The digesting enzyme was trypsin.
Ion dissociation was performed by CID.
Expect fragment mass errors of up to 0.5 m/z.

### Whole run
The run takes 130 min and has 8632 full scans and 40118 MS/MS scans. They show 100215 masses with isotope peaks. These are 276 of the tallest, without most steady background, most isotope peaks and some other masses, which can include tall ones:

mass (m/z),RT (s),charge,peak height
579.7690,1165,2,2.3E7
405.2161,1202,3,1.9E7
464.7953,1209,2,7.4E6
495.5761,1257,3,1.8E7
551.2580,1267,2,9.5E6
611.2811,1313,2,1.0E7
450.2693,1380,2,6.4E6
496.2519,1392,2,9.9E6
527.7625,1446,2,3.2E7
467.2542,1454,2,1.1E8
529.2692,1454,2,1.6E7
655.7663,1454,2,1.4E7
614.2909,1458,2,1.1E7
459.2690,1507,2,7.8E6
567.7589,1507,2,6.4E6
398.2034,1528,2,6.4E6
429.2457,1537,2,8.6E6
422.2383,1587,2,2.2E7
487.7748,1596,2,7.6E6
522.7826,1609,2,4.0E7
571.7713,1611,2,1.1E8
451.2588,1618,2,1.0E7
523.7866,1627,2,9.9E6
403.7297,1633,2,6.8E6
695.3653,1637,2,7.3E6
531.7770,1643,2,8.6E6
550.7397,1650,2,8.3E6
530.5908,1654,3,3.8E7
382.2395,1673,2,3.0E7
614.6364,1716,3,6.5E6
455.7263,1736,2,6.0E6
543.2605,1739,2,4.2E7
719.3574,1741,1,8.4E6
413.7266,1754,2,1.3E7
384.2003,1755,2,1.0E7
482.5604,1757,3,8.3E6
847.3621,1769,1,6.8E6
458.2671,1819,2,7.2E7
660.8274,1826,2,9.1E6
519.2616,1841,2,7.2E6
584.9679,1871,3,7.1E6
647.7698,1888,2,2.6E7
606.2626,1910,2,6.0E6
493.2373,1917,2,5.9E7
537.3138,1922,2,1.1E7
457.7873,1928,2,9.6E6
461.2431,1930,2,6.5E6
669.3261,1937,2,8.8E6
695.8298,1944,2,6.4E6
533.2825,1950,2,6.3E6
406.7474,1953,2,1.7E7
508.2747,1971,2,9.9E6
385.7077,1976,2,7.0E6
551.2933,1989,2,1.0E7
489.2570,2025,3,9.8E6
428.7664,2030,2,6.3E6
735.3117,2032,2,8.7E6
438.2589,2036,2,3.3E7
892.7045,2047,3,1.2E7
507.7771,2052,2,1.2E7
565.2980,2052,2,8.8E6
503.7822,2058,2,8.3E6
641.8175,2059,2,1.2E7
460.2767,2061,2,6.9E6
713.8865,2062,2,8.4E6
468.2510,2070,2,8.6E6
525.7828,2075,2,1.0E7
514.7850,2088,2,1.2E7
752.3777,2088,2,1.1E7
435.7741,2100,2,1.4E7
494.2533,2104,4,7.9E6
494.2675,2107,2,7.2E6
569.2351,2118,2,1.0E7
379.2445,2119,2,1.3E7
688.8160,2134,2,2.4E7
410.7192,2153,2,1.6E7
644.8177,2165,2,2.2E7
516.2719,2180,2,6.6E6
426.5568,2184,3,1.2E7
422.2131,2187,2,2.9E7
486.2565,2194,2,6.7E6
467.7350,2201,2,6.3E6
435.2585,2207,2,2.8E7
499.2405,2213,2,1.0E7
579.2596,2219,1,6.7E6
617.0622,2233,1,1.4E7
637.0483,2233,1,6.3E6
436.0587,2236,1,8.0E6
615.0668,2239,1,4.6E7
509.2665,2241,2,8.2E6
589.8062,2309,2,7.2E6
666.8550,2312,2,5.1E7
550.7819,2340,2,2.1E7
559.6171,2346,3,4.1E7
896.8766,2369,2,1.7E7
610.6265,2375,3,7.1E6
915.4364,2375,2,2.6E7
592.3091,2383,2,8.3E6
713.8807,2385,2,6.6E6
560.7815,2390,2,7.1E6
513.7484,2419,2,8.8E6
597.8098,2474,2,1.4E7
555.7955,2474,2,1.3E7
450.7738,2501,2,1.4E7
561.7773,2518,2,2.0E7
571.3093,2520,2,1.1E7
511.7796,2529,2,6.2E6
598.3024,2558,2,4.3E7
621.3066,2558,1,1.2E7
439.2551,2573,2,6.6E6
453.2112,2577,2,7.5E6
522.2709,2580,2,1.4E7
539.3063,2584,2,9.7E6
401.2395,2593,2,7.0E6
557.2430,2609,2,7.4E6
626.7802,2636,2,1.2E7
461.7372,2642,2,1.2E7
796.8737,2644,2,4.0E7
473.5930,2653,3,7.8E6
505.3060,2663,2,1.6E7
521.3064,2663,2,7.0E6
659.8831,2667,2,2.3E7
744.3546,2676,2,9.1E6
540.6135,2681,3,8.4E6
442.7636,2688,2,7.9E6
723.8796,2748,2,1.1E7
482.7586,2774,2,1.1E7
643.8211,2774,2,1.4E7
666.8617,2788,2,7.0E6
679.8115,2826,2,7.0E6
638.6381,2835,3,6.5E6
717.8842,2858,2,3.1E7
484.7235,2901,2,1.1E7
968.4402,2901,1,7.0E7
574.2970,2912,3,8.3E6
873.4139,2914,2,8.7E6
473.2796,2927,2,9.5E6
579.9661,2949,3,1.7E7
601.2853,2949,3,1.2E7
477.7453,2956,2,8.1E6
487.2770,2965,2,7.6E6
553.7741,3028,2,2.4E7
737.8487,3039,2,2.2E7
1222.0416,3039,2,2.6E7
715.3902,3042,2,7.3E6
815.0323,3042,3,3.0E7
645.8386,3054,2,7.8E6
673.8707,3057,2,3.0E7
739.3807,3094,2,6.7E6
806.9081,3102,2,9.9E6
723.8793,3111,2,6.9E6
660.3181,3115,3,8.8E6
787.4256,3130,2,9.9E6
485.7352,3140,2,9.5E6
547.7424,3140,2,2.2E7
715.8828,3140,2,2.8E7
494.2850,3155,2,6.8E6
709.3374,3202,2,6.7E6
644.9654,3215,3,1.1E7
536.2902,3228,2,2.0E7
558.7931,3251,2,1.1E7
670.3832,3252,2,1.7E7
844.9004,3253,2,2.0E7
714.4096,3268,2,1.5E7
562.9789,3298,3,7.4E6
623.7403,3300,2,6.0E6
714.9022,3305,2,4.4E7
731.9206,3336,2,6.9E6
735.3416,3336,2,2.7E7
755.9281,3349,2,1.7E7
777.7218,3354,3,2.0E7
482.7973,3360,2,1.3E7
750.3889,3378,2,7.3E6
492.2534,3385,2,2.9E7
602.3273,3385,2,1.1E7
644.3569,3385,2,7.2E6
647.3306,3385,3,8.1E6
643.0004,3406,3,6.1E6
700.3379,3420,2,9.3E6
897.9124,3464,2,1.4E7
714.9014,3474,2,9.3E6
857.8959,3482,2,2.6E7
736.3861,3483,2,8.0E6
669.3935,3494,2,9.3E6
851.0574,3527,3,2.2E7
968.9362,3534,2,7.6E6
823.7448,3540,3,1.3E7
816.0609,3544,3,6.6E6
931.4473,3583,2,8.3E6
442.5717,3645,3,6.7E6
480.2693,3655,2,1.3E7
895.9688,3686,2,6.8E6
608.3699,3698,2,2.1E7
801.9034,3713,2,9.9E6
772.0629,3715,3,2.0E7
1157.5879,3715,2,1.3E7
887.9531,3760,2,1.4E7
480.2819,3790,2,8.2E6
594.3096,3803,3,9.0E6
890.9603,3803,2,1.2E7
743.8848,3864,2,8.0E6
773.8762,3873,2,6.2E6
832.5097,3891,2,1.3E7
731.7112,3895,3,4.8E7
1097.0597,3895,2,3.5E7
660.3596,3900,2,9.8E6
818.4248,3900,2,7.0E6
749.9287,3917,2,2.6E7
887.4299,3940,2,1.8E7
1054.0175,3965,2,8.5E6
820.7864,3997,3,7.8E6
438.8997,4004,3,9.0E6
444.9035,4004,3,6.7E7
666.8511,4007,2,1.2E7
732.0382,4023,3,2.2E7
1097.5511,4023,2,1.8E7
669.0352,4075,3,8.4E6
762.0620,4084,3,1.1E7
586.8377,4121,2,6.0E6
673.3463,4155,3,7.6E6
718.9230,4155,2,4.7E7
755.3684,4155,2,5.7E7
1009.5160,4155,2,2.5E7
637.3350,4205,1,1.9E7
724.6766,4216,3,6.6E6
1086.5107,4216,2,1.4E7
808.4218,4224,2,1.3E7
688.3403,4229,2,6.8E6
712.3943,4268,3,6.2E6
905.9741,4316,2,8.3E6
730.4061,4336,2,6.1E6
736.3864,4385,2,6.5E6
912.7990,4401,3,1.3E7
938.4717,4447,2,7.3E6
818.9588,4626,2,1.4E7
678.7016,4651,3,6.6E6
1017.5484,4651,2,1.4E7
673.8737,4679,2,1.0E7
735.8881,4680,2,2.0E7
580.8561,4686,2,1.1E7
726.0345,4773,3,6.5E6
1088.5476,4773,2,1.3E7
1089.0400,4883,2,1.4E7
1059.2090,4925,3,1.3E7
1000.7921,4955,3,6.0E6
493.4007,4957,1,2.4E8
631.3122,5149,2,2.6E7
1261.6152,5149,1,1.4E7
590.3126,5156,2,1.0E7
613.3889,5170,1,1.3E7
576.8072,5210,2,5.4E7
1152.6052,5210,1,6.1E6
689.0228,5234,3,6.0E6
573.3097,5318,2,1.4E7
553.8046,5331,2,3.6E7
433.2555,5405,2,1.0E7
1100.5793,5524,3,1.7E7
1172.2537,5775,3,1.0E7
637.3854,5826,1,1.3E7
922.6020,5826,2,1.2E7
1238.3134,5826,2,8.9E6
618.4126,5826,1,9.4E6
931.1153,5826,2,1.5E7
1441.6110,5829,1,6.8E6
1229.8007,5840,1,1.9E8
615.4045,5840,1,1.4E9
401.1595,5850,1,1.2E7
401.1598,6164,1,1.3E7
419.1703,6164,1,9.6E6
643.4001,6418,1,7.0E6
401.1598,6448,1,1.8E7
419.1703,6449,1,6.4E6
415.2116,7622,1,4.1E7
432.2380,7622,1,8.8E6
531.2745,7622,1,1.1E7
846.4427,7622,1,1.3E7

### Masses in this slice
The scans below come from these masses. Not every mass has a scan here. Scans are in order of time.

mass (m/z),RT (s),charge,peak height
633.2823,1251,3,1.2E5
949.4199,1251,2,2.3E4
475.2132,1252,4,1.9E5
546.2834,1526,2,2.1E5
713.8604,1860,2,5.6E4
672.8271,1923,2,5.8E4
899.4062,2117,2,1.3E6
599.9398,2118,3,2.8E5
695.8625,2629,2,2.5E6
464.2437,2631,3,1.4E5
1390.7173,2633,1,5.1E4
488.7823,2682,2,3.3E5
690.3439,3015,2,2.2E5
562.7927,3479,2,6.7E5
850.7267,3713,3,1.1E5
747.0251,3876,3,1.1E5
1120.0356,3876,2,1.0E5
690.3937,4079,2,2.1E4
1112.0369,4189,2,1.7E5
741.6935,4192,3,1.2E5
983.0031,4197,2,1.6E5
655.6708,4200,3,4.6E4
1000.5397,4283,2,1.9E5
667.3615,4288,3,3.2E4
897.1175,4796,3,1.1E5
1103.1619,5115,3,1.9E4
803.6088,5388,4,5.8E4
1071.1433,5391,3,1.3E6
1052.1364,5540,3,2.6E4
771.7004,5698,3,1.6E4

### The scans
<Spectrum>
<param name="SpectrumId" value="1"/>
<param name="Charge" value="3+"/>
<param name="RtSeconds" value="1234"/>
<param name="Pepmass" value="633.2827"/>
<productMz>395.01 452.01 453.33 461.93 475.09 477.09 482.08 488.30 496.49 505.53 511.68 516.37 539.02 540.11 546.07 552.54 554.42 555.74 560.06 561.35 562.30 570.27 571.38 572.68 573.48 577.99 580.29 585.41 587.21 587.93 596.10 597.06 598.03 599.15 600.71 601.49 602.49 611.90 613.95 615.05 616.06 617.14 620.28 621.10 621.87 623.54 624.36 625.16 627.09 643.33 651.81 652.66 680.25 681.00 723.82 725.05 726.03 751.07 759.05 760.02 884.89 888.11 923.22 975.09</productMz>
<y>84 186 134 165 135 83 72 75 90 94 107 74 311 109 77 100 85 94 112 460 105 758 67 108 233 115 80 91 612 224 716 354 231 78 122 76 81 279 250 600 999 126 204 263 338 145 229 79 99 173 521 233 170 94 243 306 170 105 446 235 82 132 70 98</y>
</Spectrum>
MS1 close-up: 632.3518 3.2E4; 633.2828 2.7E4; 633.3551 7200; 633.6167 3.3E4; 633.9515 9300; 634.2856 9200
Top candidate: KSEHNEPTSEYGSGYGR
Confidence in the match: 0.99
Not ruled out: -
Ions assigned: 395.01 is y3 | 452.01 is y4 | 461.93 is b8^2 | 482.08 is b4 | 488.30 is y9^2 | 505.53 is b9^2 | 539.02 is y5 | 540.11 is y5 iso1 | 561.35 is y15^3 or b10-18^2 | 570.27 is b10^2 | 587.21 is y11^2 | 596.10 is y6 or b5 | 627.09 is precursor-18^3 | 651.81 is y12^2 or b11^2 | 680.25 is b12^2 | 723.82 is b13^2 | 725.05 is b6 | 726.03 is b6 iso1 | 759.05 is y7 | 760.02 is y7 iso1 | 888.11 is y8 | 923.22 is b8

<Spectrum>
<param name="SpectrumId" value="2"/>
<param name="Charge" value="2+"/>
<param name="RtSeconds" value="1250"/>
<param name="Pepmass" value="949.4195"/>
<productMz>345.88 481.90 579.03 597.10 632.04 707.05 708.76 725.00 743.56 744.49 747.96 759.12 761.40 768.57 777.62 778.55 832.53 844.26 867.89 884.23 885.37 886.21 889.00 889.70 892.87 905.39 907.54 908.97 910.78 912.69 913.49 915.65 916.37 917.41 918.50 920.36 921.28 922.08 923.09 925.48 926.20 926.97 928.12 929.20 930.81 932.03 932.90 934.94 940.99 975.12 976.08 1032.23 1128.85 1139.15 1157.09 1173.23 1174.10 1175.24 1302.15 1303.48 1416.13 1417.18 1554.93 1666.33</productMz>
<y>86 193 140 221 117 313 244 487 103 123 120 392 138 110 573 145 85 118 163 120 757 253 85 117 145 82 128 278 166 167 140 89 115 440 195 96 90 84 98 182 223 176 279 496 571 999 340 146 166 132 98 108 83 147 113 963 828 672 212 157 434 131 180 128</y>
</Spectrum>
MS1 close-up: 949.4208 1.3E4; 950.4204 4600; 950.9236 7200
The same neutral mass as scan 1, in a different charge state and at about the same time. Recurring here: that scan's b4, b6, b8 and y7.
Top candidate: KSEHNEPTSEYGSGYGR
Confidence in the match: 0.99
Not ruled out: -
Ions assigned: 481.90 is b4 | 579.03 is b5-17 or y6-17 | 707.05 is b6-18 | 708.76 is y13^2 | 725.00 is b6 | 759.12 is y7 | 777.62 is y14^2 | 885.37 is y16^2 | 923.09 is b8 | 975.12 is y9 | 976.08 is y9 iso1 | 1139.15 is b10 | 1173.23 is y11 | 1174.10 is y11 iso1 | 1302.15 is y12 or b11 | 1416.13 is y13 | 1417.18 is y13 iso1 | 1666.33 is b15

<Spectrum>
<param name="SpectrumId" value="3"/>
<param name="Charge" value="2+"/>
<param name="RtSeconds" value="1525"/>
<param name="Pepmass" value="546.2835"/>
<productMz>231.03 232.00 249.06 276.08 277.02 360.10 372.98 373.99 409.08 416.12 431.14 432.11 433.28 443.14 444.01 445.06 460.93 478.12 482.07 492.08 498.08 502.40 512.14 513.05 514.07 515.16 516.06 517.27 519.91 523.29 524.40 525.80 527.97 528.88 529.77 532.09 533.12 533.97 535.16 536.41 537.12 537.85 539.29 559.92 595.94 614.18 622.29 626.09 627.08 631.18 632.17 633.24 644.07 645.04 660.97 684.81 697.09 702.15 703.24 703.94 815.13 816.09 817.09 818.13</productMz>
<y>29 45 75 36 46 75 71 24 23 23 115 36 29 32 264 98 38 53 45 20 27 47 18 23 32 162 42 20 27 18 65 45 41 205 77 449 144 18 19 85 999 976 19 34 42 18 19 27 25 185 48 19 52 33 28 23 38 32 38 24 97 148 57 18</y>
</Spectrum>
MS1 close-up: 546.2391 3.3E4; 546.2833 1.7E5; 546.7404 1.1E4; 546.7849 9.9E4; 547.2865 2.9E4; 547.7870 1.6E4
Top candidate: QFNAVTAQGR
Confidence in the match: 0.99
Not ruled out: -
Ions assigned: 232.00 is y2 | 276.08 is b2 | 360.10 is y3 | 372.98 is b3-17 | 373.99 is b3-17 iso1 | 431.14 is y4 | 432.11 is y4 iso1 | 443.14 is b4-18 | 444.01 is b4-17 | 445.06 is b4-17 iso1 | 515.16 is y5-17 | 516.06 is y5-17 iso1 | 532.09 is y5 | 533.12 is y5 iso1 | 537.12 is precursor-18^2 | 631.18 is y6 | 632.17 is y6 iso1

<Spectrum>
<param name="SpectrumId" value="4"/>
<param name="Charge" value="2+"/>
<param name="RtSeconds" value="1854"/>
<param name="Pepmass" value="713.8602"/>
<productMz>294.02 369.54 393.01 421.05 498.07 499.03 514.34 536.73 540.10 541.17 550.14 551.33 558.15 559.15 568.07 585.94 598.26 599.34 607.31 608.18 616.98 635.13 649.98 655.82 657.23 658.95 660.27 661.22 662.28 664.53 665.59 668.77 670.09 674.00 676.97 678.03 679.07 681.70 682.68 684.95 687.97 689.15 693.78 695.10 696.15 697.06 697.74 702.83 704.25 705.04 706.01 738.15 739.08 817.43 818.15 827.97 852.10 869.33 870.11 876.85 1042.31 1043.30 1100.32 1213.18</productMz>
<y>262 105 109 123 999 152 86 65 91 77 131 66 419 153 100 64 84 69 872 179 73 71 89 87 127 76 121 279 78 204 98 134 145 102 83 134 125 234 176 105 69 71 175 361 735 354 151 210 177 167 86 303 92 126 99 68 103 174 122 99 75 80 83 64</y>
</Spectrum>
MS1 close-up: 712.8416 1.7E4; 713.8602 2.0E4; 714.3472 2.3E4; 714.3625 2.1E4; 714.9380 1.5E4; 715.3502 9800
Top candidate: NVGGGPQC[Carbamidomethyl]VPNVTK
Confidence in the match: 0.90
Not ruled out: -
Ions assigned: 558.15 is y5 | 559.15 is y5 iso1 | 607.31 is y12^2 | 657.23 is y6 or y13^2 | 817.43 is y7 | 869.33 is b9

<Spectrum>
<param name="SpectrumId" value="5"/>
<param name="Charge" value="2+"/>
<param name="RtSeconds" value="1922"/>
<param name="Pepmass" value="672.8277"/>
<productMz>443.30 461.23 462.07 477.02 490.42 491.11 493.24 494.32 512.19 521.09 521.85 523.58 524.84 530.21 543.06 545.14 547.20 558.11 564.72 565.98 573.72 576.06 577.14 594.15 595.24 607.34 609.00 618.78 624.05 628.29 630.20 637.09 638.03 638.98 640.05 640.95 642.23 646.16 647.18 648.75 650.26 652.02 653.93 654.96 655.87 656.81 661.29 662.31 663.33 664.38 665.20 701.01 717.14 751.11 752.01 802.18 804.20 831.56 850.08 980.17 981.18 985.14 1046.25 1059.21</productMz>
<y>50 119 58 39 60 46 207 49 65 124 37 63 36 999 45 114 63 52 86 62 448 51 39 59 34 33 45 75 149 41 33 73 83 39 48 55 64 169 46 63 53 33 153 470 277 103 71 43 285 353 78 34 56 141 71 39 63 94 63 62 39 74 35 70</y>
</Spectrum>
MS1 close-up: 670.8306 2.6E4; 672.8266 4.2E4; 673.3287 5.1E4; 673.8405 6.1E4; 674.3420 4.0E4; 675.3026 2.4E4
Top candidate: PGSGPVVLC[Carbamidomethyl]DESK
Confidence in the match: 0.40
Not ruled out: other [0.60]
Ions assigned: 461.23 is y4-17 | 638.03 is y5 | 638.98 is y5 iso1 | 751.11 is y6 | 752.01 is y6 iso1

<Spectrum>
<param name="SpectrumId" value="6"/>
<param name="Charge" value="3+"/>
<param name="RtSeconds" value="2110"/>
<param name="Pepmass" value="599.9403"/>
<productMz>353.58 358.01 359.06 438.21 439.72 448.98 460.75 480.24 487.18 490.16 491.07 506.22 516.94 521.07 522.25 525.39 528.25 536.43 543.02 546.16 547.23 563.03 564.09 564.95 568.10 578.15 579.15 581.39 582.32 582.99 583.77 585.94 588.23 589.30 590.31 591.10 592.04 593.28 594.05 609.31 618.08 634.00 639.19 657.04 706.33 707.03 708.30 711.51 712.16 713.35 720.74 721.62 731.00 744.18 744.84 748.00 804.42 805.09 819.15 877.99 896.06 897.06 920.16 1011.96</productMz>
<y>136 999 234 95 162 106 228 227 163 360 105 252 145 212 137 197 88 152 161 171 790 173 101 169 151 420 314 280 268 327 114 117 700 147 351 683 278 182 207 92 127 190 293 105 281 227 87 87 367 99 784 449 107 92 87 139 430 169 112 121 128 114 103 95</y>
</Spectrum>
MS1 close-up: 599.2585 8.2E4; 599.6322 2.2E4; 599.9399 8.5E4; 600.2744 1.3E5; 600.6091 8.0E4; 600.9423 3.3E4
Top candidate: TAENFANATGDQGYPGGK
Confidence in the match: 0.99
Not ruled out: -
Ions assigned: 358.01 is y4 | 359.06 is y4 iso1 | 439.72 is y9^2 | 460.75 is b9^2 | 490.16 is y10^2 | 521.07 is y5 | 547.23 is b11^2 | 563.03 is b5 | 578.15 is y6 | 582.99 is y12^2 | 594.05 is precursor-18^3 | 618.08 is y13^2 | 634.00 is b6 | 639.19 is b13^2 | 706.33 is y7 | 720.74 is b14^2 | 819.15 is b8 | 920.16 is b9

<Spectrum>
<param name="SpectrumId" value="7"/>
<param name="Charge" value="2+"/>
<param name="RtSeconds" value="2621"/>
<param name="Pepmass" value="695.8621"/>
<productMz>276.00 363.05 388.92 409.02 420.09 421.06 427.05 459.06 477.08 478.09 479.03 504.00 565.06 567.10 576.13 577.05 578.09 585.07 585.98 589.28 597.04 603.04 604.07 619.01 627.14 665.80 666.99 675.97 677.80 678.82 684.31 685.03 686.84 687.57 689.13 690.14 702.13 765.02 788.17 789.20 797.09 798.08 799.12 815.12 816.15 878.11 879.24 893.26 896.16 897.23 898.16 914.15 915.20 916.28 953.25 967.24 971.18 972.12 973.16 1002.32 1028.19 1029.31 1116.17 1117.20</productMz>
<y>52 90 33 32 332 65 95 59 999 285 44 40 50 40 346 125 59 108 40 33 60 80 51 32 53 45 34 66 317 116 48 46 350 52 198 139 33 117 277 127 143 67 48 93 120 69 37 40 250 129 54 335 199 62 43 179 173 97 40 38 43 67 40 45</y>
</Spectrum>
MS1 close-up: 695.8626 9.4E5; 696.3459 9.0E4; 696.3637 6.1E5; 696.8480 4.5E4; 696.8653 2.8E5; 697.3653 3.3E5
Top candidate: SSVDDVVLVGGSTR
Confidence in the match: 0.99
Not ruled out: -
Ions assigned: 276.00 is y2 | 363.05 is y3 | 388.92 is b4 | 420.09 is y4 | 421.06 is y4 iso1 | 459.06 is y5-18 | 477.08 is y5 | 478.09 is y5 iso1 | 504.00 is b5 | 576.13 is y6 | 577.05 is y6 iso1 | 585.07 is b6-18 | 585.98 is b6-18 iso1 | 603.04 is b6 | 686.84 is precursor-18^2 | 689.13 is y7 | 702.13 is b7 | 788.17 is y8 | 789.20 is y8 iso1 | 797.09 is b8-18 | 798.08 is b8-18 iso1 | 815.12 is b8 | 896.16 is b9-18 | 897.23 is b9-18 iso1 | 914.15 is b9 | 915.20 is b9 iso1 | 953.25 is b10-18 | 971.18 is b10 | 972.12 is b10 iso1 | 1002.32 is y10 | 1028.19 is b11 | 1117.20 is y11

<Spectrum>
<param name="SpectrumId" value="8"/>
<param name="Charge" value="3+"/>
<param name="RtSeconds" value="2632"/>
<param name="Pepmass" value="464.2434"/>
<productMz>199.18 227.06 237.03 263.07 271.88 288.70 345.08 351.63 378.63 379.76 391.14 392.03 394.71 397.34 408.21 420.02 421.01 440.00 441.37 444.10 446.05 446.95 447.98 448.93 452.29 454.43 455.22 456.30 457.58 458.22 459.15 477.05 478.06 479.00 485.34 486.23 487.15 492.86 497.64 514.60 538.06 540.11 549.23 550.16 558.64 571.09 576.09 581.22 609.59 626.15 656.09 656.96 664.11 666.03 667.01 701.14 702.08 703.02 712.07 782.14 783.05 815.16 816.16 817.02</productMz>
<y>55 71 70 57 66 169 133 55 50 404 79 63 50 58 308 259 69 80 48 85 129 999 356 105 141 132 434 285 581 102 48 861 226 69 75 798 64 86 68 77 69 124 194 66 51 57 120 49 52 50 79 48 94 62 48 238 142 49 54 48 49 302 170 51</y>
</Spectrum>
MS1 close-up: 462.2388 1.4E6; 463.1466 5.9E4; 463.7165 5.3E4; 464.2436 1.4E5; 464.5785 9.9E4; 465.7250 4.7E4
The same neutral mass as scan 7, in a different charge state and at about the same time. Shared peaks include that scan's b8, y4, y5 and y6.
Top candidate: SSVDDVVLVGGSTR
Confidence in the match: 0.90
Not ruled out: -
Ions assigned: 288.70 is y6^2 | 345.08 is y7^2 or y3-18 | 394.71 is y8^2 | 408.21 is b8^2 | 420.02 is y4 | 421.01 is y4 iso1 | 444.10 is y9^2 | 457.58 is b9^2 | 477.05 is y5 | 478.06 is y5 iso1 | 486.23 is b10^2 | 514.60 is b11^2 | 549.23 is b12-18^2 | 576.09 is y6 | 815.16 is b8 | 816.16 is b8 iso1

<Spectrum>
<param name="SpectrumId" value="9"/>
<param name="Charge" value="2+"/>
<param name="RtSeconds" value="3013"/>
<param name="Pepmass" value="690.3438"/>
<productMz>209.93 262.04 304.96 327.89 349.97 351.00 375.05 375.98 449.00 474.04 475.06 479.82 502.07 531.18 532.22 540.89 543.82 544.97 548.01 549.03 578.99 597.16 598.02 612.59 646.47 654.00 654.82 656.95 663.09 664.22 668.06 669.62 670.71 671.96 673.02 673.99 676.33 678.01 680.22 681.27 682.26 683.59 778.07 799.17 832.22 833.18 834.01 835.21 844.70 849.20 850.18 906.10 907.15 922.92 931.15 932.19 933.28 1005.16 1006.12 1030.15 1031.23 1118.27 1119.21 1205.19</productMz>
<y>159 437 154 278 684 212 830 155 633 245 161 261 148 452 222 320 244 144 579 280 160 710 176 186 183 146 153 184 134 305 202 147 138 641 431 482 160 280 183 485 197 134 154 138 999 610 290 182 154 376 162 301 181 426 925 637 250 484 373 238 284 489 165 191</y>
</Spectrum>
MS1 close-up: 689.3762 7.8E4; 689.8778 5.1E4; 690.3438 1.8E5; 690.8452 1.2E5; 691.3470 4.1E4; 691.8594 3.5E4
Top candidate: DAYVVDDAGVLSR
Confidence in the match: 0.99
Not ruled out: -
Ions assigned: 262.04 is y2 | 349.97 is b3 | 351.00 is b3 iso1 | 375.05 is y3 | 375.98 is y3 iso1 | 449.00 is b4 | 474.04 is y4 | 531.18 is y5 | 548.01 is b5 | 549.03 is b5 iso1 | 597.16 is y11^2 | 663.09 is b6 | 681.27 is precursor-18^2 | 778.07 is b7 | 832.22 is y8 | 833.18 is y8 iso1 | 849.20 is b8 | 850.18 is b8 iso1 | 906.10 is b9 | 907.15 is b9 iso1 | 931.15 is y9 | 932.19 is y9 iso1 | 1005.16 is b10 | 1006.12 is b10 iso1 | 1030.15 is y10 | 1118.27 is b11 | 1119.21 is b11 iso1 | 1205.19 is b12

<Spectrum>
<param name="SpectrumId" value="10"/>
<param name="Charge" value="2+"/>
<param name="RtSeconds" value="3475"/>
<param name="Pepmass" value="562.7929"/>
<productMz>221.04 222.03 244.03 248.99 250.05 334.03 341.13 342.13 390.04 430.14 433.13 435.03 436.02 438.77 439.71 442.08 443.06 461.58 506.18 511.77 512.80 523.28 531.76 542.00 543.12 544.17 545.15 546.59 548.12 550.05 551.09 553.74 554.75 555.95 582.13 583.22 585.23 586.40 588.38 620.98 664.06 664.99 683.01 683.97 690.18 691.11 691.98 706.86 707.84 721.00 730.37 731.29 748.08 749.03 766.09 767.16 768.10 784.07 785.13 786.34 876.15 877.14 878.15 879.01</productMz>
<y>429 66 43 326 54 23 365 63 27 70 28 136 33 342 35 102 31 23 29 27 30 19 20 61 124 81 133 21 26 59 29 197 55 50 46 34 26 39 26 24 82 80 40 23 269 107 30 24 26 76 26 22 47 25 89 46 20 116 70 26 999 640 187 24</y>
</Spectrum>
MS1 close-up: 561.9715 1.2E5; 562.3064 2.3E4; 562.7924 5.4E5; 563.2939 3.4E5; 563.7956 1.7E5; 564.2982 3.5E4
Top candidate: TFWFTTPPK
Confidence in the match: 0.99
Not ruled out: -
Ions assigned: 221.04 is a2 | 244.03 is y2 | 248.99 is b2 | 341.13 is y3 | 435.03 is b3 | 436.02 is b3 iso1 | 438.77 is y7^2 | 442.08 is y4 | 443.06 is y4 iso1 | 543.12 is y5 | 553.74 is precursor-18^2 | 582.13 is b4 | 690.18 is y6 | 691.11 is y6 iso1 | 766.09 is b6-18 | 767.16 is b6-18 iso1 | 784.07 is b6 | 785.13 is b6 iso1 | 876.15 is y7 | 877.14 is y7 iso1

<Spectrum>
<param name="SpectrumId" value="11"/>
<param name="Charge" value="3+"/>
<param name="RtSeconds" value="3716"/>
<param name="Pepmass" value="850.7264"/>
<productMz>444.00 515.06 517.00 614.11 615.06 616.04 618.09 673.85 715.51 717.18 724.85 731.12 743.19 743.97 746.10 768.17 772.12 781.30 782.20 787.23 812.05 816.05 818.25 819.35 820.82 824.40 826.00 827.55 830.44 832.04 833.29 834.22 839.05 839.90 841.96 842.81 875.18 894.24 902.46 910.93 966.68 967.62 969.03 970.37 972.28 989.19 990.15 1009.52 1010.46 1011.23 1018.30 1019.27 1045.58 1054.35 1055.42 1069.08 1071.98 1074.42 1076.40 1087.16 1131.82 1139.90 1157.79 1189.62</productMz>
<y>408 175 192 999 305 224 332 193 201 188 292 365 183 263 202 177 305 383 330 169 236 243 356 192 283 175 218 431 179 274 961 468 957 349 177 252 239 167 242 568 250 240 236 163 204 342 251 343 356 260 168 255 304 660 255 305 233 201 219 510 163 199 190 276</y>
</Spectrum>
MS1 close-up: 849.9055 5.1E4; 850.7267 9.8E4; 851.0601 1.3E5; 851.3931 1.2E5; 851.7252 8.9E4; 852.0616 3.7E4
Top candidate: ATNIDDVDKTMDEINEQTDNLR
Confidence in the match: 0.99
Not ruled out: -
Ions assigned: 515.06 is b5 | 618.09 is y5 | 673.85 is y11^2 | 724.85 is b13^2 | 781.30 is b14^2 | 1076.40 is y18^2 | 1189.62 is y20^2

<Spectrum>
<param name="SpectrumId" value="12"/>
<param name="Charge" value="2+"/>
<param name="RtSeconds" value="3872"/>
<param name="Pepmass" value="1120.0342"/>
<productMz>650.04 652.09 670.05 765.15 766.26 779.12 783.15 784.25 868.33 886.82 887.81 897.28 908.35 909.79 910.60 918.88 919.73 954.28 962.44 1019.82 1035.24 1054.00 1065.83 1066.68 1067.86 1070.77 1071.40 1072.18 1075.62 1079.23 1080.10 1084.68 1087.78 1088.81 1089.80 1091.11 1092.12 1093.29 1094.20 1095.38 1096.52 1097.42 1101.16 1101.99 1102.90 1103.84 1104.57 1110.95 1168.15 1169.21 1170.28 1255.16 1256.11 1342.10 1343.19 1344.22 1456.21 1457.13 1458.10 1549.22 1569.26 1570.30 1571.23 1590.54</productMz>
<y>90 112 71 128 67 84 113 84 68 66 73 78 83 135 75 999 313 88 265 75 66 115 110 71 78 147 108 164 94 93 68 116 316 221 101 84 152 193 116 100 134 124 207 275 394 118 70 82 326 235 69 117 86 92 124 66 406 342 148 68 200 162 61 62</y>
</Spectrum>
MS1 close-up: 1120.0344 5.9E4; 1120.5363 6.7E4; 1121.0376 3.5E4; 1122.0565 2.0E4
Top candidate: LSDSPGLINSSPYEEGWM[Oxidation]IK
Confidence in the match: 0.99
Not ruled out: -
Ions assigned: 650.04 is y5 | 652.09 is b7-18 | 670.05 is b7 | 765.15 is b8-18 | 766.26 is b8-18 iso1 | 779.12 is y6 | 783.15 is b8 | 897.28 is b9 | 918.88 is y16^2 | 962.44 is y17^2 | 1019.82 is y18^2 | 1071.40 is b11 or y8 | 1110.95 is precursor-18^2 | 1168.15 is y9 or b12 | 1255.16 is y10 | 1256.11 is y10 iso1 | 1456.21 is y12 | 1457.13 is y12 iso1 | 1569.26 is y13 | 1570.30 is y13 iso1

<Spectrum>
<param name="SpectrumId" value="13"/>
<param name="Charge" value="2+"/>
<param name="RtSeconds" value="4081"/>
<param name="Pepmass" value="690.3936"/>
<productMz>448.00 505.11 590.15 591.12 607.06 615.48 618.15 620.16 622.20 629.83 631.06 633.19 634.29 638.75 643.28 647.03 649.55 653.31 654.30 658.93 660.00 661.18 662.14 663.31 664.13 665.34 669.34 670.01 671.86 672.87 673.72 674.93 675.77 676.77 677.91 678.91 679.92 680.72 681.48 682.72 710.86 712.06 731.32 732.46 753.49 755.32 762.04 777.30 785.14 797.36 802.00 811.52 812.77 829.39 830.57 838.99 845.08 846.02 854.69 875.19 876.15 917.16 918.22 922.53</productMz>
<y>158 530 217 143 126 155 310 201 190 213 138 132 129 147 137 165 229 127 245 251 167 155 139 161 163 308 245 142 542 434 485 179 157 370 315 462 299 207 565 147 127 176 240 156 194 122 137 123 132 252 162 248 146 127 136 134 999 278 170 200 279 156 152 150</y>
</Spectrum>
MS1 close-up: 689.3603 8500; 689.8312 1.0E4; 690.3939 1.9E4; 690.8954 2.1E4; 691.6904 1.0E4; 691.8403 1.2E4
Top candidate: ISYVDAILGTTVK
Confidence in the match: 0.75
Not ruled out: VSYIDAILGTTVK [0.15]
The evidence is split between these peptides.
Ions assigned, taking the likeliest candidate: 448.00 is y4 | 505.11 is y5 | 618.15 is y6 | 681.48 is precursor-18^2 | 731.32 is y7

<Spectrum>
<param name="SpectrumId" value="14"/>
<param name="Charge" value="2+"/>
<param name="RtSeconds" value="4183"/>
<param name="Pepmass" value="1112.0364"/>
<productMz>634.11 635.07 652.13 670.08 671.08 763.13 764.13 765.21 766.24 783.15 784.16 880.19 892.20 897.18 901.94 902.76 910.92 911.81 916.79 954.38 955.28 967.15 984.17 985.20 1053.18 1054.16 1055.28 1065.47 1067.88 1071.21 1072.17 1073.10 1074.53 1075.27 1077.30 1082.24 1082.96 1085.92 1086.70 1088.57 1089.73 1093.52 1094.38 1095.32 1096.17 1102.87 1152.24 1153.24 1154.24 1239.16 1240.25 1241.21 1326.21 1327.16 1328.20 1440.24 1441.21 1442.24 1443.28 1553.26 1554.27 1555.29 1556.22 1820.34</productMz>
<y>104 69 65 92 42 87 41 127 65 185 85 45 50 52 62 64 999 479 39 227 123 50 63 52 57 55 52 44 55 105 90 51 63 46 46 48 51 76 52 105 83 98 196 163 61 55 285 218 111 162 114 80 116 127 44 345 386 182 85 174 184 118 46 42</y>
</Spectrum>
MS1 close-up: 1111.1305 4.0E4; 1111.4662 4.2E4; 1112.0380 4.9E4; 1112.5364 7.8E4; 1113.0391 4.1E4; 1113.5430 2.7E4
Against scan 12, the neutral mass is about 16.00 Da lighter. Recurring here: scan 12's b7, b8 and b9. Shifted by that mass: scan 12's y5 to 634.11, y6 to 763.13, y10 to 1239.16, y12 to 1440.24, y13 to 1553.26.
Top candidate: LSDSPGLINSSPYEEGWMIK
Confidence in the match: 0.99
Not ruled out: -
Ions assigned: 634.11 is y5 | 652.13 is b7-18 | 670.08 is b7 | 671.08 is b7 iso1 | 763.13 is y6 | 764.13 is y6 iso1 | 765.21 is b8-18 | 766.24 is b8-18 iso1 | 783.15 is b8 | 784.16 is b8 iso1 | 880.19 is b9-17 | 892.20 is y7 | 897.18 is b9 | 910.92 is y16^2 | 954.38 is y17^2 | 967.15 is b10-17 | 984.17 is b10 | 1053.18 is b11-18 | 1071.21 is b11 | 1072.17 is b11 iso1 | 1102.87 is precursor-18^2 | 1152.24 is y9 | 1153.24 is y9 iso1 | 1239.16 is y10 | 1240.25 is y10 iso1 | 1326.21 is y11 | 1440.24 is y12 | 1441.21 is y12 iso1 | 1553.26 is y13 | 1554.27 is y13 iso1

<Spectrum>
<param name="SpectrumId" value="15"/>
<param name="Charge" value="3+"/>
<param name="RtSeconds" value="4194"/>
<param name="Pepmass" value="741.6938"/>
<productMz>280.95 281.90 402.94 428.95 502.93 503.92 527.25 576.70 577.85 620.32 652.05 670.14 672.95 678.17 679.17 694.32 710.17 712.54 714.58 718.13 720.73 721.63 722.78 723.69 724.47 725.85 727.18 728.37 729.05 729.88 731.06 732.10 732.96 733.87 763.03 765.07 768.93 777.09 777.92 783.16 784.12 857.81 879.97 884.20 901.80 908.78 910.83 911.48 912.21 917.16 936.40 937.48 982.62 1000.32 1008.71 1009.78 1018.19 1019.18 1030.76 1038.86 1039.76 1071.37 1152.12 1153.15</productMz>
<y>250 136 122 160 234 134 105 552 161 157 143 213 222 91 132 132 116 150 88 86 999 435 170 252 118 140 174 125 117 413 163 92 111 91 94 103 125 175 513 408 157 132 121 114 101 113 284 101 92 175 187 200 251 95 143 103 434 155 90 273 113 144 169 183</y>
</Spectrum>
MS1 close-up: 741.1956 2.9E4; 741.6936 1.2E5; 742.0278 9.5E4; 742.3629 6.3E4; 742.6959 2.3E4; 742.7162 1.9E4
The same neutral mass as scan 14, in a different charge state and at about the same time. The peaks in common include that scan's b7, b8, b11, y6 and y16^2.
Top candidate: LSDSPGLINSSPYEEGWMIK
Confidence in the match: 0.90
Not ruled out: -
Ions assigned: 402.94 is b4 | 576.70 is y9^2 | 620.32 is y10^2 | 652.05 is b7-18 | 670.14 is b7 | 720.73 is y12^2 | 763.03 is y6 | 777.09 is y13^2 | 783.16 is b8 | 784.12 is b8 iso1 | 910.83 is y16^2 | 1038.86 is b19^2 | 1071.37 is b11

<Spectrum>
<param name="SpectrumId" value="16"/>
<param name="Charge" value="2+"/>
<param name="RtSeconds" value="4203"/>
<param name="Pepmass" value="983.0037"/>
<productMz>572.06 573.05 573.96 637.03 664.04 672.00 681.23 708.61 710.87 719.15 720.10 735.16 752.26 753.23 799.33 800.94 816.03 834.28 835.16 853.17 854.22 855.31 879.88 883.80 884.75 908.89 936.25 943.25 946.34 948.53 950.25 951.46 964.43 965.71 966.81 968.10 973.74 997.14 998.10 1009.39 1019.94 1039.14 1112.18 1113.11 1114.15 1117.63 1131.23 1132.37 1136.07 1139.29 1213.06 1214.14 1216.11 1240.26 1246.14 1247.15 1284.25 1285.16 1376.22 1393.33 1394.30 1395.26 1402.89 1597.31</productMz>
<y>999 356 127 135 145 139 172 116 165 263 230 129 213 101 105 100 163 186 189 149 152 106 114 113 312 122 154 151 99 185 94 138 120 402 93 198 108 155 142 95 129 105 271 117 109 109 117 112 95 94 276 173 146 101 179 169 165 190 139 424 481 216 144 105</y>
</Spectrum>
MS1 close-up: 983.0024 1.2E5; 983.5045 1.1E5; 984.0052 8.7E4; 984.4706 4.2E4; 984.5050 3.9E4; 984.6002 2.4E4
Top candidate: NVLAIAVATDYDFPQAEK
Confidence in the match: 0.90
Not ruled out: -
Ions assigned: 572.06 is y5 | 573.05 is y5 iso1 | 664.04 is b7-17 | 681.23 is b7 | 719.15 is y6 | 735.16 is b8-17 | 752.26 is b8 | 753.23 is b8 iso1 | 816.03 is y7-18 | 834.28 is y7 | 835.16 is b9-18 | 853.17 is b9 | 950.25 is b10-18 | 968.10 is b10 | 973.74 is precursor-18^2 | 997.14 is y8 | 1112.18 is y9 | 1113.11 is y9 iso1 | 1131.23 is b11 | 1213.06 is y10 | 1214.14 is y10 iso1 | 1284.25 is y11 | 1393.33 is b13

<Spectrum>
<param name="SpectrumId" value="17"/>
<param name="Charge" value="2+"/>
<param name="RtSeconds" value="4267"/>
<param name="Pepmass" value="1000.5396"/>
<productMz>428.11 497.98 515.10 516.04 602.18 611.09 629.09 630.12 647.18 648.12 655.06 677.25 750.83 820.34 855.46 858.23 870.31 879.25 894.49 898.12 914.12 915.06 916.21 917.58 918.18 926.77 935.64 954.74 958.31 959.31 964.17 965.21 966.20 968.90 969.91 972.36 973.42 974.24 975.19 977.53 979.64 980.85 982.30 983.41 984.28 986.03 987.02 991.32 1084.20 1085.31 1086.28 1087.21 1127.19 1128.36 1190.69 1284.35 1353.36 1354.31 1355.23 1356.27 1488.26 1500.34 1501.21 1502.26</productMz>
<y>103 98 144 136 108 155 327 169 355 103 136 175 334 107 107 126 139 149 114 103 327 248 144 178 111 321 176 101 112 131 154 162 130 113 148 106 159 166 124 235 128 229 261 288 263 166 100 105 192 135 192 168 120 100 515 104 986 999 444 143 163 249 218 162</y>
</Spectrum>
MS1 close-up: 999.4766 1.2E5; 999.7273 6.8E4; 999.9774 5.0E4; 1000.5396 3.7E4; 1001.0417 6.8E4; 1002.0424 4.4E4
Top candidate: ITATLFPGDGIGPEIANSVK
Confidence in the match: 0.90
Not ruled out: -
Ions assigned: 629.09 is b6-18 or y13^2 | 647.18 is b6 | 648.12 is b6 iso1 | 677.25 is y14^2 | 750.83 is y15^2 | 898.12 is b9-18 | 914.12 is y9 | 991.32 is precursor-18^2 | 1084.20 is y11 | 1085.31 is y11 iso1 | 1086.28 is b11 | 1087.21 is b11 iso1 | 1353.36 is y14 | 1354.31 is y14 iso1 | 1500.34 is y15 | 1501.21 is y15 iso1

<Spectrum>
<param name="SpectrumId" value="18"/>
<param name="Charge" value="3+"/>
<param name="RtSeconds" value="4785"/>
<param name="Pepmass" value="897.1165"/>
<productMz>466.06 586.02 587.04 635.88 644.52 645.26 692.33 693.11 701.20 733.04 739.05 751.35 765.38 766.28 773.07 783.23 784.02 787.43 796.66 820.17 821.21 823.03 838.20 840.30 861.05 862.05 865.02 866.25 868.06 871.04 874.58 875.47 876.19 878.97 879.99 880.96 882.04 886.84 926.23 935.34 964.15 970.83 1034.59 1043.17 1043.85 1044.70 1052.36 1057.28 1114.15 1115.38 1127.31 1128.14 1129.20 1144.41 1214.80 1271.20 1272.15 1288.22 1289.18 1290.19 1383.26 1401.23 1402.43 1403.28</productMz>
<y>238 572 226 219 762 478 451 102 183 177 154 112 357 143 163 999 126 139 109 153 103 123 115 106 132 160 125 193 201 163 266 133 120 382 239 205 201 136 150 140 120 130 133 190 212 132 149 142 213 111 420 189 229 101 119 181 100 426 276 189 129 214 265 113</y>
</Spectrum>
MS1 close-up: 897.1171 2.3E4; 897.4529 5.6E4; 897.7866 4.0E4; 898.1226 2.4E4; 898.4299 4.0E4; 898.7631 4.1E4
Top candidate: YPLLVDADGSLGSLPNQESFPDLGGK
Confidence in the match: 0.90
Not ruled out: -
Ions assigned: 586.02 is y6 or b5 | 644.52 is b13^2 | 692.33 is b14-18^2 or y13-18^2 | 733.04 is y7 | 773.07 is y15^2 | 820.17 is y8 | 821.21 is y8 iso1 | 926.23 is b18-18^2 or b9-18 | 935.34 is b18^2 | 1043.17 is b20-18^2 or y21-18^2 | 1052.36 is y21^2 or b20^2 | 1144.41 is b11 | 1214.80 is y24^2 or b23^2 | 1288.22 is y12 | 1289.18 is y12 iso1 | 1401.23 is y13 or b14

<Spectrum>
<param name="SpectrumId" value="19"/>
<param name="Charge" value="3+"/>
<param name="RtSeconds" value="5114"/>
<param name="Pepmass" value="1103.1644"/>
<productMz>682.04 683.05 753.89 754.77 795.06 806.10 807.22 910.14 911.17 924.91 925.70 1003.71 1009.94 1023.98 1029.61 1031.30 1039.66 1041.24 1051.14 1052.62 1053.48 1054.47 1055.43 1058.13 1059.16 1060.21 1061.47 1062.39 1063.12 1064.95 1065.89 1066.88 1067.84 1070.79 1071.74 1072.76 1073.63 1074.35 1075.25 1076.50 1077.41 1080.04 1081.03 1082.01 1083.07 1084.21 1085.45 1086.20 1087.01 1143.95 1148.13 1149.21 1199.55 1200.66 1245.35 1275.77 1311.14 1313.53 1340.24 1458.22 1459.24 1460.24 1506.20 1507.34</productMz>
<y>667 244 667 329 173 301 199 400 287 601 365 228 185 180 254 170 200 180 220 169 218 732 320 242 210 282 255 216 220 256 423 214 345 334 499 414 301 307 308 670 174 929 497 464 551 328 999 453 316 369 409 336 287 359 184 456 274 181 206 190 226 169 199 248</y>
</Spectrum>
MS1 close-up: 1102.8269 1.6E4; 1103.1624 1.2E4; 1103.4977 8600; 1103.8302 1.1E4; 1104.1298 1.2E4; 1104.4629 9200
Top candidate: GPGGMPGGFPGGMPGGFPGGMPGGFPGGMPNVDFSK at M+1
Confidence in the match: 0.60
Not ruled out: other [0.40]
Ions assigned: 924.91 is y19^2 | 1080.04 is b25^2

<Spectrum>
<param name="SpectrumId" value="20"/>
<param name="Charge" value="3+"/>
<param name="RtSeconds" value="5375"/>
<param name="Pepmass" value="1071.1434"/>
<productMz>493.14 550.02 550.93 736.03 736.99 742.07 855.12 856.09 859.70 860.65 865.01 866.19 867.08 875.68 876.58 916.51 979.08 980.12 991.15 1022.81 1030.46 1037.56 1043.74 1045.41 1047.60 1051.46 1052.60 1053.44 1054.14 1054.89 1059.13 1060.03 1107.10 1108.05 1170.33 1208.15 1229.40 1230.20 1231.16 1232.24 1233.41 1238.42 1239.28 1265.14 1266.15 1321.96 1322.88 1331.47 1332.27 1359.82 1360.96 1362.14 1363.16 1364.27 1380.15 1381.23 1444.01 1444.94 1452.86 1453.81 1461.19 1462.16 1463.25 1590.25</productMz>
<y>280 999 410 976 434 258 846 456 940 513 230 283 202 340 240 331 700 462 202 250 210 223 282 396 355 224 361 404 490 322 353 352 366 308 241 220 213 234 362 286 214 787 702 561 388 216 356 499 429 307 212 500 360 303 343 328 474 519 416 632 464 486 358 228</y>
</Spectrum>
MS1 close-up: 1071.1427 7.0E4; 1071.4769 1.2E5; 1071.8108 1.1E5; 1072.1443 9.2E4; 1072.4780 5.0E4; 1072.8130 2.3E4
Top candidate: DPTQQTAIDNFMVQELDGTQNEWGWC[Carbamidomethyl]K
Confidence in the match: 0.99
Not ruled out: -
Ions assigned: 493.14 is y3 | 550.02 is y4 | 550.93 is y4 iso1 | 736.03 is y5 | 736.99 is y5 iso1 | 742.07 is b7 | 855.12 is b8 | 856.09 is b8 iso1 | 859.70 is b15^2 | 865.01 is y6 | 875.68 is y14^2 | 916.51 is b16^2 | 979.08 is y7 | 980.12 is y7 iso1 | 991.15 is y16^2 | 1043.74 is b19-18^2 | 1052.60 is b19^2 | 1107.10 is y8 | 1108.05 is y8 iso1 | 1170.33 is y19-17^2 or y19-18^2 | 1208.15 is y9 | 1229.40 is b22-18^2 | 1231.16 is b11 | 1232.24 is b11 iso1 | 1238.42 is b22^2 | 1265.14 is y10 | 1266.15 is y10 iso1 | 1331.47 is b23^2 | 1359.82 is b24^2 | 1380.15 is y11 | 1381.23 is y11 iso1 | 1444.01 is b25-18^2 | 1452.86 is b25^2

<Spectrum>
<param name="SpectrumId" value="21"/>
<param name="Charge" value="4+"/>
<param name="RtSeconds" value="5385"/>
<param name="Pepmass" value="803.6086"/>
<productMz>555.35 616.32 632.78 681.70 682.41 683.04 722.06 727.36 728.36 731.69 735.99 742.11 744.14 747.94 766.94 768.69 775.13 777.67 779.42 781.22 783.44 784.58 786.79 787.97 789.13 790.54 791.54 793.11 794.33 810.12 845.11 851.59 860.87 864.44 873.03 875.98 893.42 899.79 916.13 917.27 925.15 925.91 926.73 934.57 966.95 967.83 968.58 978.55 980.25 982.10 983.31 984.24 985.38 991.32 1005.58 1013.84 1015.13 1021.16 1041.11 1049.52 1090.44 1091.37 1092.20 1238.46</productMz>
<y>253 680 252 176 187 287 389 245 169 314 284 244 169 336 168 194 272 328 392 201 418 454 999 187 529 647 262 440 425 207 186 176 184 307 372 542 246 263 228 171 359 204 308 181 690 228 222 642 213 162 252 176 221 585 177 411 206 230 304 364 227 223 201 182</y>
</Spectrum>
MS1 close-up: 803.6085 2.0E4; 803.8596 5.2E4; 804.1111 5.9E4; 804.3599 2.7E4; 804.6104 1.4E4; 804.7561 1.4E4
Same neutral mass as scan 20, in a different charge state and at about the same time. The peaks in common include that scan's b22^2, y14^2 and y16^2.
Top candidate: DPTQQTAIDNFMVQELDGTQNEWGWC[Carbamidomethyl]K
Confidence in the match: 0.60
Not ruled out: other [0.40]
Ions assigned: 731.69 is b13^2 | 875.98 is y14^2 | 991.32 is y16^2 | 1090.44 is y8-17 | 1238.46 is b22^2

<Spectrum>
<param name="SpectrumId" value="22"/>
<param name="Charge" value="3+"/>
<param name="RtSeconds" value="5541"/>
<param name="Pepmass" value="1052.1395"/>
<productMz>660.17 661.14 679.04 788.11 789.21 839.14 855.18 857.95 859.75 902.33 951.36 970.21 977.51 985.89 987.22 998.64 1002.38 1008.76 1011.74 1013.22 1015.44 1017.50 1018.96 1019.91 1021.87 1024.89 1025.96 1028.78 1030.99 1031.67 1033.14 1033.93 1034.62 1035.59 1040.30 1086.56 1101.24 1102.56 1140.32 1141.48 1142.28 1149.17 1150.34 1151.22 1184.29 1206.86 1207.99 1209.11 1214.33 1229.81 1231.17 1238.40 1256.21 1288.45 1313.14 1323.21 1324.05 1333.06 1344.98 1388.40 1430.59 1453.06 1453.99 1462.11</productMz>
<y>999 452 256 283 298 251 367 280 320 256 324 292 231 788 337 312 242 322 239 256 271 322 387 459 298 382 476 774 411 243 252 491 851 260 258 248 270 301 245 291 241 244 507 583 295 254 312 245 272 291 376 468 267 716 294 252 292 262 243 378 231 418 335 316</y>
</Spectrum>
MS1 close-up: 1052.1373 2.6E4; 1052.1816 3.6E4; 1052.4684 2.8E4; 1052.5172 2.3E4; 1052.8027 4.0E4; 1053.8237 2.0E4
Relative to scan 20, the neutral mass is about 57.01 Da lighter. Shared peaks include scan 20's b8, b11, b15^2, b22^2 and b25^2. Shifted by that mass: that scan's y5 to 679.04, y9 to 1151.22, y11 to 1323.21.
Top candidate: DPTQQTAIDNFMVQELDGTQNEWGWCK
Confidence in the match: 0.65
Not ruled out: other [0.35]
Ions assigned: 679.04 is y5 | 855.18 is b8 | 859.75 is b15^2 | 970.21 is b9 | 1002.38 is b18^2 | 1033.14 is y8-17 | 1150.34 is y19^2 | 1151.22 is y9 | 1206.86 is y20^2 | 1214.33 is b11-17 | 1231.17 is b11 | 1238.40 is b22^2 | 1323.21 is y11 | 1453.06 is b25^2

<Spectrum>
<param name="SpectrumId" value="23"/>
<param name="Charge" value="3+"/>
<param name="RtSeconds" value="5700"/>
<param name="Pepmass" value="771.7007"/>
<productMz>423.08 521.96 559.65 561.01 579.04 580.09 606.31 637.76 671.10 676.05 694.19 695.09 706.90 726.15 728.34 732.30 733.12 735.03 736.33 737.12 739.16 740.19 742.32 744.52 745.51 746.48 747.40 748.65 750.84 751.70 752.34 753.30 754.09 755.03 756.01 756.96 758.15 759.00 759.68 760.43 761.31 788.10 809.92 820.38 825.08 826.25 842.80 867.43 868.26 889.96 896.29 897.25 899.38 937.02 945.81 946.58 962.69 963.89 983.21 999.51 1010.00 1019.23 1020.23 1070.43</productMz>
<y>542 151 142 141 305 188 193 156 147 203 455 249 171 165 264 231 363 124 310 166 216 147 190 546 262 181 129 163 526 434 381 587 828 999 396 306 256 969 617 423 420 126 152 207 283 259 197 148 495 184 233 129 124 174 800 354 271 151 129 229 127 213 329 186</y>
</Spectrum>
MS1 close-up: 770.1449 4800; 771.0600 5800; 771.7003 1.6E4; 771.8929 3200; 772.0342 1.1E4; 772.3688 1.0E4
Top candidate: LDGHEYVAVIDEFMDGVFTR
Confidence in the match: 0.99
Not ruled out: -
Ions assigned: 423.08 is y3 or b4 | 579.04 is y5 | 694.19 is y6 | 695.09 is y6 iso1 | 750.84 is y13^2 | 868.26 is b15^2 | 896.29 is b16^2 | 945.81 is y16^2 or b17^2 | 1019.23 is b18^2

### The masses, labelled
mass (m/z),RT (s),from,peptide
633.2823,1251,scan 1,KSEHNEPTSEYGSGYGR
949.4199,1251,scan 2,KSEHNEPTSEYGSGYGR
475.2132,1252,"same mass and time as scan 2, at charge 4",KSEHNEPTSEYGSGYGR
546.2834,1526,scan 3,QFNAVTAQGR
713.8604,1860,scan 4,NVGGGPQC[Carbamidomethyl]VPNVTK
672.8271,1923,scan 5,PGSGPVVLC[Carbamidomethyl]DESK (only a guess)
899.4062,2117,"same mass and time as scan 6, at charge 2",TAENFANATGDQGYPGGK
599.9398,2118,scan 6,TAENFANATGDQGYPGGK
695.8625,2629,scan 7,SSVDDVVLVGGSTR
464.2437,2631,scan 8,SSVDDVVLVGGSTR
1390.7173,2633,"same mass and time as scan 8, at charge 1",SSVDDVVLVGGSTR
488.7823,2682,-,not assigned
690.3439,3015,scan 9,DAYVVDDAGVLSR
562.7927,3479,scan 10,TFWFTTPPK
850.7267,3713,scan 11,ATNIDDVDKTMDEINEQTDNLR
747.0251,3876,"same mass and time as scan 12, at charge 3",LSDSPGLINSSPYEEGWM[Oxidation]IK
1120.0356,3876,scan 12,LSDSPGLINSSPYEEGWM[Oxidation]IK
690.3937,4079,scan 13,ISYVDAILGTTVK (uncertain)
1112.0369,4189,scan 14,LSDSPGLINSSPYEEGWMIK
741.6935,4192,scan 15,LSDSPGLINSSPYEEGWMIK
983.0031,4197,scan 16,NVLAIAVATDYDFPQAEK
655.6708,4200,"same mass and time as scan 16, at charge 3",NVLAIAVATDYDFPQAEK
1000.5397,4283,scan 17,ITATLFPGDGIGPEIANSVK
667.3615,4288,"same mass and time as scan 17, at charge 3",ITATLFPGDGIGPEIANSVK
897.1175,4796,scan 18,YPLLVDADGSLGSLPNQESFPDLGGK
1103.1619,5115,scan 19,GPGGMPGGFPGGMPGGFPGGMPGGFPGGMPNVDFSK at M+1 (uncertain)
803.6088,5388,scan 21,DPTQQTAIDNFMVQELDGTQNEWGWC[Carbamidomethyl]K (uncertain)
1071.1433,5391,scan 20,DPTQQTAIDNFMVQELDGTQNEWGWC[Carbamidomethyl]K
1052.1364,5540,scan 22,DPTQQTAIDNFMVQELDGTQNEWGWCK (uncertain)
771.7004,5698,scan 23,LDGHEYVAVIDEFMDGVFTR